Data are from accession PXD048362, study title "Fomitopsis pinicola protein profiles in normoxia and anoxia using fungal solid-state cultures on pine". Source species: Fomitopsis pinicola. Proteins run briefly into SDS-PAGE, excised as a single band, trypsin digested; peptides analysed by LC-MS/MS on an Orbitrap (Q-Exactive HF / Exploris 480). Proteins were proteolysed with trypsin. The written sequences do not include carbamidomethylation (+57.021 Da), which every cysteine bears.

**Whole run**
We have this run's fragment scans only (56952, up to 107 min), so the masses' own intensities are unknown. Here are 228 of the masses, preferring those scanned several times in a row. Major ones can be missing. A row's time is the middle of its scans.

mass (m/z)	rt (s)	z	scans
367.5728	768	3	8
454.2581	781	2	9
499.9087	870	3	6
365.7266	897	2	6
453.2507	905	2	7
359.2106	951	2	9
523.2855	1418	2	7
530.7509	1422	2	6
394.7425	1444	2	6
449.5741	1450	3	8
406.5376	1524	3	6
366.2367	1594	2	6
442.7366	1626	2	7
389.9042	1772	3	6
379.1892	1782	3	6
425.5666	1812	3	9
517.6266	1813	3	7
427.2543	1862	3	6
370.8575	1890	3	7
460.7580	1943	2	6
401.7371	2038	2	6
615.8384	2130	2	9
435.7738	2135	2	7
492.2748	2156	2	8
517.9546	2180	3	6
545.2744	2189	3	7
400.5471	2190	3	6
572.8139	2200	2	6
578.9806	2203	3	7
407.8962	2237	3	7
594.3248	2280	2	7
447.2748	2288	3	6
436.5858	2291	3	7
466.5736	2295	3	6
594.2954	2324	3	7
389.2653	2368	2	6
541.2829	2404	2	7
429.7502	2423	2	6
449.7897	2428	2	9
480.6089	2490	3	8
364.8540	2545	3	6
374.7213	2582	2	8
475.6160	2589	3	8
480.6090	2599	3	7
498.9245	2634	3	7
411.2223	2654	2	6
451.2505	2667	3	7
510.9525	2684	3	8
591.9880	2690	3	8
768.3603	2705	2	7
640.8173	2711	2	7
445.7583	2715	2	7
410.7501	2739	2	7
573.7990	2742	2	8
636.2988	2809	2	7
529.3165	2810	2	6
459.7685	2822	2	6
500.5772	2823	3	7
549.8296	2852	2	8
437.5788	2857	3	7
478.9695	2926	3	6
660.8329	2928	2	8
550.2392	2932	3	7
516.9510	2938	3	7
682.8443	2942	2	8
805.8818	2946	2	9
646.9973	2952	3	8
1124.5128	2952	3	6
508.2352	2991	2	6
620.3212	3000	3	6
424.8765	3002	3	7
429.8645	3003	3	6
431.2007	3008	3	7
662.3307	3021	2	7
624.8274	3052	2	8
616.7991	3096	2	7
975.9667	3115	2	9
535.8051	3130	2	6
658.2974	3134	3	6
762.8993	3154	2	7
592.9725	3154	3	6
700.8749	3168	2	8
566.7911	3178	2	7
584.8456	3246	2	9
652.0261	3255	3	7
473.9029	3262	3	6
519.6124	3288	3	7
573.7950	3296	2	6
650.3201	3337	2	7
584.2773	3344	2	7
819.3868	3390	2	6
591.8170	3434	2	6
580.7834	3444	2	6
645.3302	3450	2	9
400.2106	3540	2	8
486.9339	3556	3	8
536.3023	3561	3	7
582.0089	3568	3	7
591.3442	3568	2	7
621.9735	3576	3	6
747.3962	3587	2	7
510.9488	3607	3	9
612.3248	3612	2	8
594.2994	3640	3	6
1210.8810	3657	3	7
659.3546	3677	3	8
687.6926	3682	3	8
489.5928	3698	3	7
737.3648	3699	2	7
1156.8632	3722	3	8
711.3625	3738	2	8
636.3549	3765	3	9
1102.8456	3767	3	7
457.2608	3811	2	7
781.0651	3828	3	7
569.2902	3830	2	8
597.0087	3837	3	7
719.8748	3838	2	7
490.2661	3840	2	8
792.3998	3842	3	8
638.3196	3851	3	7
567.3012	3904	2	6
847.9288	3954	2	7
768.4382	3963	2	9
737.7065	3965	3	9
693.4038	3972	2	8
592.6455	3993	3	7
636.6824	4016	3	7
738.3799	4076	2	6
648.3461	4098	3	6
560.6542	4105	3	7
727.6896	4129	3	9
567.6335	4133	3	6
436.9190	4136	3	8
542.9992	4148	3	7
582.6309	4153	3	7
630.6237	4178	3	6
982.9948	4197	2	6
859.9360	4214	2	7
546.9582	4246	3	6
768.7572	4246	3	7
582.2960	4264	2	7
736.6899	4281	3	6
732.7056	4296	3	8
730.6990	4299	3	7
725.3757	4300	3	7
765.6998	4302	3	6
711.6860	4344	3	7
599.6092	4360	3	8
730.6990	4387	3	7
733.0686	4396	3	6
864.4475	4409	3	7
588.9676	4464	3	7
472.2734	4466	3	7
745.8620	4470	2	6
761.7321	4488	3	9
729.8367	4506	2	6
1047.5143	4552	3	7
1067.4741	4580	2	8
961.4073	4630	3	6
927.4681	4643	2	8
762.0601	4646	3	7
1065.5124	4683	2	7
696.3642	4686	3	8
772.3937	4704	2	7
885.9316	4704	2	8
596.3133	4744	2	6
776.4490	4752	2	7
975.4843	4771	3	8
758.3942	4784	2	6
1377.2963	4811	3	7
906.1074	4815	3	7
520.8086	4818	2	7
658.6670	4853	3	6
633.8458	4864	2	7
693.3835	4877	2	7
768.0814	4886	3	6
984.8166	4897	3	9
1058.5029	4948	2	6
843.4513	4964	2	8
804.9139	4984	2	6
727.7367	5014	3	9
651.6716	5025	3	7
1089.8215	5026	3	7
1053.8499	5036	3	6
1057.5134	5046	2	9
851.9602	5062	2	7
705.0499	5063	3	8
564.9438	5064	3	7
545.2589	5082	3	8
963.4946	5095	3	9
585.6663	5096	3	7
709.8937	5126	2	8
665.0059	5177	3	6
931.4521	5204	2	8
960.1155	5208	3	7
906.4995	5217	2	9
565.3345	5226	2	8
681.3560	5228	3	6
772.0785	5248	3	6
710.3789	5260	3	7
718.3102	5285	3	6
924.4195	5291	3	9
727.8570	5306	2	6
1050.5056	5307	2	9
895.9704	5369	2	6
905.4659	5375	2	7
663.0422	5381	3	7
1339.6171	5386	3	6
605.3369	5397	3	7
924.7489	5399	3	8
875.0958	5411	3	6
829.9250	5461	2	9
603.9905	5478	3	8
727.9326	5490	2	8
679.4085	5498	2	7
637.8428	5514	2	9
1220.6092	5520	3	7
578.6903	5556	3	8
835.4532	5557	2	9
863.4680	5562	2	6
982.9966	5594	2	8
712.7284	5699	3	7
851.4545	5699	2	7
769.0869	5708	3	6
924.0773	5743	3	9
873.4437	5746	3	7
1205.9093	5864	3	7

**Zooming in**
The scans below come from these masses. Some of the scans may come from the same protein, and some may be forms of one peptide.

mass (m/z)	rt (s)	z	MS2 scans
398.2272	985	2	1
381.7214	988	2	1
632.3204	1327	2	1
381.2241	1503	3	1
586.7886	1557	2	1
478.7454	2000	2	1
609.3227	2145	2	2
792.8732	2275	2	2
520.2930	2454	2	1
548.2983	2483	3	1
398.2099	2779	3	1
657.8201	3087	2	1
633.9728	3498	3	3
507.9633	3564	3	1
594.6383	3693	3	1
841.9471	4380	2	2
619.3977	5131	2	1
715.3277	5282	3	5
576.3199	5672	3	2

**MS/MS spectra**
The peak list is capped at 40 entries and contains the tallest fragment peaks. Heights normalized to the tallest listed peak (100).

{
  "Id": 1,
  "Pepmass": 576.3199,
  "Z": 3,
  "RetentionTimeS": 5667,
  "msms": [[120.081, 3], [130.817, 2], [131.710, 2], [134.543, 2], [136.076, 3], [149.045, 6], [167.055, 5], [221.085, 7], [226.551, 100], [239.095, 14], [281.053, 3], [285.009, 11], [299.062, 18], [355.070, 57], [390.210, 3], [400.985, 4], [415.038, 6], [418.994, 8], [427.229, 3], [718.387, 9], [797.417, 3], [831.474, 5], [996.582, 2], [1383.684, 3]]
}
Matches: {"NQALIQEVISQISQR": "very likely, 90%"}
Source protein: Cullin-1 (FOMPIDRAFT_1024606, S8E0W2, Fomitopsis schrenkii)
Annotation: 390.210 is y3+ | 427.229 is b4+ | 718.387 is y6+ | 797.417 is b7+ | 831.474 is y7+

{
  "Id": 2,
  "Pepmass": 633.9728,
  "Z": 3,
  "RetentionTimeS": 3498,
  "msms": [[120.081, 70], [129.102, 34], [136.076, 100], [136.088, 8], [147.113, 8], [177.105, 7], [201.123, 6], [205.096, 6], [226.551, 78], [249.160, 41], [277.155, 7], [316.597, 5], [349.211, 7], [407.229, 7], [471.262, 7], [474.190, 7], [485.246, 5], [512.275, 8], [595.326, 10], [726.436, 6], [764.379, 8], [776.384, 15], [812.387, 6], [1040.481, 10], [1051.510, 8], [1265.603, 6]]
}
Matches: {"YIDDKDVFQTYYTTK": "near certain, 99%"}
Source protein: Cullin-1 (FOMPIDRAFT_1024606, S8E0W2, Fomitopsis schrenkii)
Annotation: 120.081 is F immonium | 129.102 is y1-H2O+ | 136.076 is Y immonium | 147.113 is y1+ | 249.160 is a2+ | 277.155 is b2+ | 349.211 is y3+ | 512.275 is y4+ | 776.384 is y6+ | 812.387 is y13++ | 1051.510 is y8+ | 1265.603 is y10+

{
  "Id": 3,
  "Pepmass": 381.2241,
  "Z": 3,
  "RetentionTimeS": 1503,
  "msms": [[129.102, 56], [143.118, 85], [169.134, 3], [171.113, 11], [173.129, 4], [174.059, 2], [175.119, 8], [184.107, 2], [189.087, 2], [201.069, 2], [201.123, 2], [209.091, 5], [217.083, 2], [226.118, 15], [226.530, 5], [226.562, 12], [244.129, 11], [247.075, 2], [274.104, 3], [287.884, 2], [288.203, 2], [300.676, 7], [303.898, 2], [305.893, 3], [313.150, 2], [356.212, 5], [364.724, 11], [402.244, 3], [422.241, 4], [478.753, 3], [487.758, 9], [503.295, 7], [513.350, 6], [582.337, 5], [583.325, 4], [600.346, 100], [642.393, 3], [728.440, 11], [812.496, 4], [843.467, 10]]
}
Matches: {"ISEGLEPLRK": "very likely, 90%"}
Source protein: Cullin-1 (FOMPIDRAFT_1024606, S8E0W2, Fomitopsis schrenkii)
Annotation: 129.102 is y1-H2O+ | 173.129 is a2+ | 201.123 is b2+ | 513.350 is y4+ | 642.393 is y5+ | 812.496 is y7+
Further peaks fit a co-eluting peptide: GLMDKPTNIR/3 at m/z 382.21, with 171.113 is b2+ | 175.119 is y1+ | 288.203 is y2+ | 402.244 is y3+ | 503.295 is y4+ | 600.346 is y5+ | 728.440 is y6+ | 843.467 is y7+

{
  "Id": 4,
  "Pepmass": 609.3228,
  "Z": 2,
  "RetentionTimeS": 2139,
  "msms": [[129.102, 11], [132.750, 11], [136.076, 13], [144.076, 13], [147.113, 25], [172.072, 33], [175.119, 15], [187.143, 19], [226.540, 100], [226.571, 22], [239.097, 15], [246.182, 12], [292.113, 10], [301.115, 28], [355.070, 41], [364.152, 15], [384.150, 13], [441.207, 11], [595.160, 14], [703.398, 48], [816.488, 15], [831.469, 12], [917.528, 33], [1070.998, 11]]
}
Matches: {"NGETIDQTLVK": "near certain, 99%"}
Source protein: Cullin-1 (FOMPIDRAFT_1024606, S8E0W2, Fomitopsis schrenkii)
Annotation: 129.102 is y1-H2O+ | 144.076 is a2+ | 147.113 is y1+ | 172.072 is b2+ | 246.182 is y2+ | 301.115 is b3+ | 384.150 is b4-H2O+ | 703.398 is y6+ | 816.488 is y7+ | 917.528 is y8+

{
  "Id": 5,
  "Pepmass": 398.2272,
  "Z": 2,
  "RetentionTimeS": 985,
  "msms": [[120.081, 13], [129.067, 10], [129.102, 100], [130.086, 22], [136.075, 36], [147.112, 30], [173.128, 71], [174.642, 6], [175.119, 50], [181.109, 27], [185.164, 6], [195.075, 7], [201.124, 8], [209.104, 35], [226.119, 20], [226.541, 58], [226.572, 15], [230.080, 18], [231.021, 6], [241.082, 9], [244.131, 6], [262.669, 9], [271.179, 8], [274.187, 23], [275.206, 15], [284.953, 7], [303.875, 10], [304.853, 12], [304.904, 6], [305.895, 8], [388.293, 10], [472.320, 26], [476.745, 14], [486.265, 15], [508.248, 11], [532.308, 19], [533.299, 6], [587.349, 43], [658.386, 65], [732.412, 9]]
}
Matches: {"HADALLR": "very likely, 95%"}
Source protein: Cullin-1 (FOMPIDRAFT_1024606, S8E0W2, Fomitopsis schrenkii)
Annotation: 175.119 is y1+ | 181.109 is a2+ | 209.104 is b2+ | 271.179 is y2-NH3+ | 472.320 is y4+ | 508.248 is b5+ | 587.349 is y5+ | 658.386 is y6+

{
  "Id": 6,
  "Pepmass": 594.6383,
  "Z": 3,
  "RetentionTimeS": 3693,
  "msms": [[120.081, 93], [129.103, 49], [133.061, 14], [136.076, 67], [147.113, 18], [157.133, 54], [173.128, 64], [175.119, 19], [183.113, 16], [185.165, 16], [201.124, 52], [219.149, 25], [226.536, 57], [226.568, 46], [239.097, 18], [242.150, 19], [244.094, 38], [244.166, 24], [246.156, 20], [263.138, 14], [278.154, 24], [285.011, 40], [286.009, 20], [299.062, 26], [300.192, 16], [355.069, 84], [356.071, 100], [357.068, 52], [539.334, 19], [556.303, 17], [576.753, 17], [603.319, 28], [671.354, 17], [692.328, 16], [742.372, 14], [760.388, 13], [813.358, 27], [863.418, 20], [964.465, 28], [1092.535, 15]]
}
Matches: {"SLVVTLQDIHDDAEAR": "very likely, 90%"}
Source protein: Intradiol ring-cleavage dioxygenases domain-containing protein (FOMPIDRAFT_1153495, S8DN30, Fomitopsis schrenkii)
Annotation: 173.128 is a2+ | 175.119 is y1+ | 183.113 is b2-H2O+ | 201.124 is b2+ | 246.156 is y2+ | 300.192 is b3+ | 576.753 is y10-NH3++ | 692.328 is y12++

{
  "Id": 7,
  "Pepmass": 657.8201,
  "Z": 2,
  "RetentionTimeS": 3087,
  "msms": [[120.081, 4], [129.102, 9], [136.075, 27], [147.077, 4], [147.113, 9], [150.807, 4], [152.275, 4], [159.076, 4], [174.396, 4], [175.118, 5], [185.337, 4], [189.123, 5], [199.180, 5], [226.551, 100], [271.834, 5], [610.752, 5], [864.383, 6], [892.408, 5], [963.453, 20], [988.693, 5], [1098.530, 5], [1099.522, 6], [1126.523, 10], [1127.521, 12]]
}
Matches: {"VDGTRDTFAYVA": "very likely, 90%"}
Source protein: Cullin-1 (FOMPIDRAFT_1024606, S8E0W2, Fomitopsis schrenkii)
Annotation: 120.081 is F immonium | 136.075 is Y immonium | 189.123 is y2+ | 892.408 is b8+ | 963.453 is b9+ | 1126.523 is b10+ | 1127.521 is b10+ M+1

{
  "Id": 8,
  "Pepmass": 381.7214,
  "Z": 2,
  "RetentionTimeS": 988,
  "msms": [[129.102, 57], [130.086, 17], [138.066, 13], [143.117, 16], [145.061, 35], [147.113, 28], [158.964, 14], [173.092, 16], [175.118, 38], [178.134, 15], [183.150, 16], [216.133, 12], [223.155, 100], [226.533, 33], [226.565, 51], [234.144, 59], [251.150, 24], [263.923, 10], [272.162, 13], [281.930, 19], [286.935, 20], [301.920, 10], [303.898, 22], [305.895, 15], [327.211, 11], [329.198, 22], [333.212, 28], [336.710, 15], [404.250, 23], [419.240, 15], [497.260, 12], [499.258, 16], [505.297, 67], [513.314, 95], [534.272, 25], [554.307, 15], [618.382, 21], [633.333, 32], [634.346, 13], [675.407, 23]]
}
Matches: {"SGLTAVSK": "near certain, 99%"}
Source protein: Cullin-1 (FOMPIDRAFT_1024606, S8E0W2, Fomitopsis schrenkii)
Annotation: 129.102 is y1-H2O+ | 130.086 is y1-NH3+ | 145.061 is b2+ | 147.113 is y1+ | 216.133 is y2-H2O+ | 234.144 is y2+ | 272.162 is internal GLT | 329.198 is y7-H2O++ | 333.212 is y3+ | 404.250 is y4+ | 505.297 is y5+ | 618.382 is y6+ | 675.407 is y7+

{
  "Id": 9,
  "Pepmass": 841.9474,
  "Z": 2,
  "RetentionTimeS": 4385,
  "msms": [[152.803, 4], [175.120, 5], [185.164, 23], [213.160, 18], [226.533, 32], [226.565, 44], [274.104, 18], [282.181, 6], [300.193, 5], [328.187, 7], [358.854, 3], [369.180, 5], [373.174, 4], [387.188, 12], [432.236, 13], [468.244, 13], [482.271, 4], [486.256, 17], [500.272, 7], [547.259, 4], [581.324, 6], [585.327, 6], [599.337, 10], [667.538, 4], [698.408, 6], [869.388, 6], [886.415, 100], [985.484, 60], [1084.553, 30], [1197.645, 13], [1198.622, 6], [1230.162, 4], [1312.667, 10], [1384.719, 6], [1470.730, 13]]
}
Matches: no reliable match

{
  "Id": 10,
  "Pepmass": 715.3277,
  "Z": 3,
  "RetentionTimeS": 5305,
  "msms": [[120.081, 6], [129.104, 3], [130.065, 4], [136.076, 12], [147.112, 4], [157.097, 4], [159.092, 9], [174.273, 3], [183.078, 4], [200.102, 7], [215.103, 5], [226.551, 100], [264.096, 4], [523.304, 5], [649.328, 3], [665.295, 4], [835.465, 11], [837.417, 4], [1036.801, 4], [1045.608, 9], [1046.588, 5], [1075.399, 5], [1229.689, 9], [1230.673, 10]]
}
Matches: not identified

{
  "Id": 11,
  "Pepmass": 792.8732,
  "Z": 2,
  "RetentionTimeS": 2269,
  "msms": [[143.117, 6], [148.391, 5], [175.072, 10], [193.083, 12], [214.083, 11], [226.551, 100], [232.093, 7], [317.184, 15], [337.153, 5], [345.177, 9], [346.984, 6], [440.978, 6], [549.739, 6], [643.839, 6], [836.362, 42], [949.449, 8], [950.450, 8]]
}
Matches: {"SSGIQYLPKDESSSS": "very likely, 90%"}
Source protein: ribonuclease T2 (FOMPIDRAFT_1116215, S8EET7, Fomitopsis schrenkii)
Annotation: 175.072 is b2+ | 193.083 is y2+ | 214.083 is b3-H2O+ | 232.093 is b3+ | 317.184 is a4+ | 345.177 is b4+ | 836.362 is y8+ | 949.449 is y9+ | 950.450 is y9+ M+1

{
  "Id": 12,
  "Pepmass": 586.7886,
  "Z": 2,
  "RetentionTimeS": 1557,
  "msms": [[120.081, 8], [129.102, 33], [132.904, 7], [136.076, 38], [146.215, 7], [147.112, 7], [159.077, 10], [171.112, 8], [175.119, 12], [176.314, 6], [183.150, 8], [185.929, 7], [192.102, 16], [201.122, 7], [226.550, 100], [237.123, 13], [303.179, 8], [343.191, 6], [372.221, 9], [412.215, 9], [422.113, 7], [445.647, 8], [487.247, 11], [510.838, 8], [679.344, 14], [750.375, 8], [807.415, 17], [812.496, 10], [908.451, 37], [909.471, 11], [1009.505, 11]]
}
Matches: {"YTTGANYINR": "near certain, 99%"}
Source protein: Cullin-1 (FOMPIDRAFT_1024606, S8E0W2, Fomitopsis schrenkii)
Annotation: 136.076 is Y immonium | 175.119 is y1+ | 237.123 is a2+ | 679.344 is y5+ | 750.375 is y6+ | 807.415 is y7+ | 908.451 is y8+ | 1009.505 is y9+

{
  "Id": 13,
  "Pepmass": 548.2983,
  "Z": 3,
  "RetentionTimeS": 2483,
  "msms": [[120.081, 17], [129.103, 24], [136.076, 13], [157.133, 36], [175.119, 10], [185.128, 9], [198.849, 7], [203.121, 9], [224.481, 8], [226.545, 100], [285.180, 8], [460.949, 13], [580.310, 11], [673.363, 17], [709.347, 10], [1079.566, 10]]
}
Matches: {"AIEHLLEKEYIER": "very likely, 90%"}
Source protein: Cullin-1 (FOMPIDRAFT_1024606, S8E0W2, Fomitopsis schrenkii)
Annotation: 136.076 is Y immonium | 157.133 is a2+ | 175.119 is y1+ | 185.128 is b2+ | 580.310 is y4+ | 709.347 is y5+ | 1079.566 is y8+

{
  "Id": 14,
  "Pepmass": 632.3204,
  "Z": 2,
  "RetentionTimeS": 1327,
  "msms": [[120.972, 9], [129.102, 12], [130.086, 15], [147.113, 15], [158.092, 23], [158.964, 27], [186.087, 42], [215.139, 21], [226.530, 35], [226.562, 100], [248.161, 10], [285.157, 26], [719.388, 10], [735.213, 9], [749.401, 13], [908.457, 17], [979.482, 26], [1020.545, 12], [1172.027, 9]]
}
Matches: {"NAVAAGQDYVQK": "very likely, 90%"}
Source protein: Protein YIF1 (FOMPIDRAFT_1136636, S8EU73, Fomitopsis schrenkii)
Annotation: 129.102 is y1-H2O+ | 130.086 is y1-NH3+ | 147.113 is y1+ | 158.092 is a2+ | 186.087 is b2+ | 285.157 is b3+ | 908.457 is y8+ | 979.482 is y9+

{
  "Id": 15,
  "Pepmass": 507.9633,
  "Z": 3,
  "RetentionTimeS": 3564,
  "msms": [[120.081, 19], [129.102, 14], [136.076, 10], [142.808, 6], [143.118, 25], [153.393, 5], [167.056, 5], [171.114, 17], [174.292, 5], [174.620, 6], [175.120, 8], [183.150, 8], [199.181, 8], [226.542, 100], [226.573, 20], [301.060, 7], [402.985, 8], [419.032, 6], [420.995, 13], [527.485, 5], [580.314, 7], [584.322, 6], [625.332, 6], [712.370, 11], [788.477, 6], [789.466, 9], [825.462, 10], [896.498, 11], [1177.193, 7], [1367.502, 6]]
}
Matches: {"AVLAASLAISHIEAR": "near certain, 99%"}
Source protein: Ferritin-like domain-containing protein (FOMPIDRAFT_129804, S8FYI6, Fomitopsis schrenkii)
Annotation: 143.118 is a2+ | 171.114 is b2+ | 175.120 is y1+ | 584.322 is y11++ | 712.370 is y6+ | 825.462 is y7+ | 896.498 is y8+

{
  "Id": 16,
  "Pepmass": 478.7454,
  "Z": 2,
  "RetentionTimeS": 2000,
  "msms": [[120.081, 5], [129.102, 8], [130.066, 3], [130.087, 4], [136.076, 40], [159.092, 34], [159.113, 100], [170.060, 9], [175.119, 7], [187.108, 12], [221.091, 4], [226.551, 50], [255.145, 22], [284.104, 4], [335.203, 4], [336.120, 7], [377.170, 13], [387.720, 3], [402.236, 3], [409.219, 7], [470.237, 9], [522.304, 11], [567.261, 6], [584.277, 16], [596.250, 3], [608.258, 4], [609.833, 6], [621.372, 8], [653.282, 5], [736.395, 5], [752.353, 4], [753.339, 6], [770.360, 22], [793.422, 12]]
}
Matches: {"YGDVIYAR": "near certain, 99%"}
Source protein: Cytochrome P450 (FOMPIDRAFT_1170091, S8DRX1, Fomitopsis schrenkii)
Annotation: 136.076 is Y immonium | 175.119 is y1+ | 221.091 is b2+ | 336.120 is b3+ | 409.219 is y3+ | 470.237 is p-NH3++ | 522.304 is y4+ | 621.372 is y5+ | 736.395 is y6+ | 793.422 is y7+

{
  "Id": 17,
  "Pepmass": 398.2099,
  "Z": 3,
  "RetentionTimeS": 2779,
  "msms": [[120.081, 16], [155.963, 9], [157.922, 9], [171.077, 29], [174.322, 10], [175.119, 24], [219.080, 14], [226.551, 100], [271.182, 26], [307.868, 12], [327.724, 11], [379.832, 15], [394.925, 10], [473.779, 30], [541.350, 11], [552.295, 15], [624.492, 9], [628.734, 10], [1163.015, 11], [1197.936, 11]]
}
Matches: {"DMEYIPLRR": "very likely, 95%"}
Source protein: Cytochrome P450 (FOMPIDRAFT_1170091, S8DRX1, Fomitopsis schrenkii)
Annotation: 175.119 is y1+ | 219.080 is a2+ | 271.182 is y4++ | 327.724 is y5++ | 473.779 is y7++

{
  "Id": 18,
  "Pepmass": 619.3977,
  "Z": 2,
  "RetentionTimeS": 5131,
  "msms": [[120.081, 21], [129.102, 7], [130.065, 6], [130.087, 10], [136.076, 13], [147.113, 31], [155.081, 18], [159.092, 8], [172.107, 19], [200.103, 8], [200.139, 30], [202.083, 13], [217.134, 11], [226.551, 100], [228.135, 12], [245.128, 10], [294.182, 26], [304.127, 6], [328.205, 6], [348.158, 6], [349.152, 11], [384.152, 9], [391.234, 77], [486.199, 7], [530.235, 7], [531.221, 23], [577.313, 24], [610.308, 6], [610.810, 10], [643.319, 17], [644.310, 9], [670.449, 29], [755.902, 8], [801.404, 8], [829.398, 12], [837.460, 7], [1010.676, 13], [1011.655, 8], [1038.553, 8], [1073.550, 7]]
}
Matches: {"NLGGLIPITVLK": "very likely, 90%"}
Source protein: Protein YIF1 (FOMPIDRAFT_1136636, S8EU73, Fomitopsis schrenkii)
Annotation: 129.102 is y1-H2O+ | 130.087 is y1-NH3+ | 147.113 is y1+ | 200.139 is a2+ | 228.135 is b2+ | 670.449 is y6+ | 1010.676 is y10+

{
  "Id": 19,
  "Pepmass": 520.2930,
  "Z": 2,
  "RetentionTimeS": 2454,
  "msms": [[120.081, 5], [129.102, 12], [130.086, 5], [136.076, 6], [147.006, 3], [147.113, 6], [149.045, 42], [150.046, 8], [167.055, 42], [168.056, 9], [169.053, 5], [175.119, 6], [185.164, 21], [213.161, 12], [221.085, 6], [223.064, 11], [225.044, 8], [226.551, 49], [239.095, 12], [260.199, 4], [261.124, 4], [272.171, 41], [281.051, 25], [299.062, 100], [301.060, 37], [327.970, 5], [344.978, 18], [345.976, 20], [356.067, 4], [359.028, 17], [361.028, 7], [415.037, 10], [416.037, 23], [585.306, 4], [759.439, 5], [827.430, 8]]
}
Matches: {"LVELTPDPR": "near certain, 98%"}
Source protein: Intradiol ring-cleavage dioxygenases domain-containing protein (FOMPIDRAFT_1153495, S8DN30, Fomitopsis schrenkii)
Annotation: 175.119 is y1+ | 185.164 is a2+ | 213.161 is b2+ | 272.171 is y2+ | 585.306 is y5+ | 827.430 is y7+

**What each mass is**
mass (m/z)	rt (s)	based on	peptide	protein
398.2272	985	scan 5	HADALLR	Cullin-1 (S8E0W2)
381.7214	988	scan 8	SGLTAVSK	Cullin-1 (S8E0W2)
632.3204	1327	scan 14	NAVAAGQDYVQK	Protein YIF1 (S8EU73)
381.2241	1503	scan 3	ISEGLEPLRK	Cullin-1 (S8E0W2)
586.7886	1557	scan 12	YTTGANYINR	Cullin-1 (S8E0W2)
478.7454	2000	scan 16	YGDVIYAR	Cytochrome P450 (S8DRX1)
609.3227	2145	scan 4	NGETIDQTLVK	Cullin-1 (S8E0W2)
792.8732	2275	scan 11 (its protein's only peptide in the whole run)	SSGIQYLPKDESSSS	ribonuclease T2 (S8EET7) (rests on one peptide)
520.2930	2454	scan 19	LVELTPDPR	Intradiol ring-cleavage dioxygenases domain-containing protein (S8DN30)
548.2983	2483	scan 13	AIEHLLEKEYIER	Cullin-1 (S8E0W2)
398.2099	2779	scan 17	DMEYIPLRR	Cytochrome P450 (S8DRX1)
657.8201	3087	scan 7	VDGTRDTFAYVA	Cullin-1 (S8E0W2)
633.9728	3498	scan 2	YIDDKDVFQTYYTTK	Cullin-1 (S8E0W2)
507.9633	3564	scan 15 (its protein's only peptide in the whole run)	AVLAASLAISHIEAR	Ferritin-like domain-containing protein (S8FYI6) (rests on one peptide)
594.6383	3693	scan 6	SLVVTLQDIHDDAEAR	Intradiol ring-cleavage dioxygenases domain-containing protein (S8DN30)
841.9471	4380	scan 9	not assigned	-
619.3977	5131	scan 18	NLGGLIPITVLK	Protein YIF1 (S8EU73)
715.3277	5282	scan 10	not assigned	-
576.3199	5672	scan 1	NQALIQEVISQISQR	Cullin-1 (S8E0W2)

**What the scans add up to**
- Scans 1, 2, 3, 4, 5, 7, 8, 12 and 13: 9 peptides of Cullin-1 (FOMPIDRAFT_1024606, S8E0W2, Fomitopsis schrenkii). These scans cover residues 116-125, 185-195, 320-329, 338-345, 417-423, 447-461, 709-723 and 734-758 of its 758 residues.
- Scans 6 and 19: 2 peptides of Intradiol ring-cleavage dioxygenases domain-containing protein (FOMPIDRAFT_1153495, S8DN30, Fomitopsis schrenkii). These scans cover residues 3-11 and 238-253 of its 297 residues.
- Scans 14 and 18: 2 peptides of Protein YIF1 (FOMPIDRAFT_1136636, S8EU73, Fomitopsis schrenkii). These scans cover residues 39-62 of its 270 residues.
- Scans 16 and 17: 2 peptides of Cytochrome P450 (FOMPIDRAFT_1170091, S8DRX1, Fomitopsis schrenkii). These scans cover residues 77-84 and 260-268 of its 527 residues.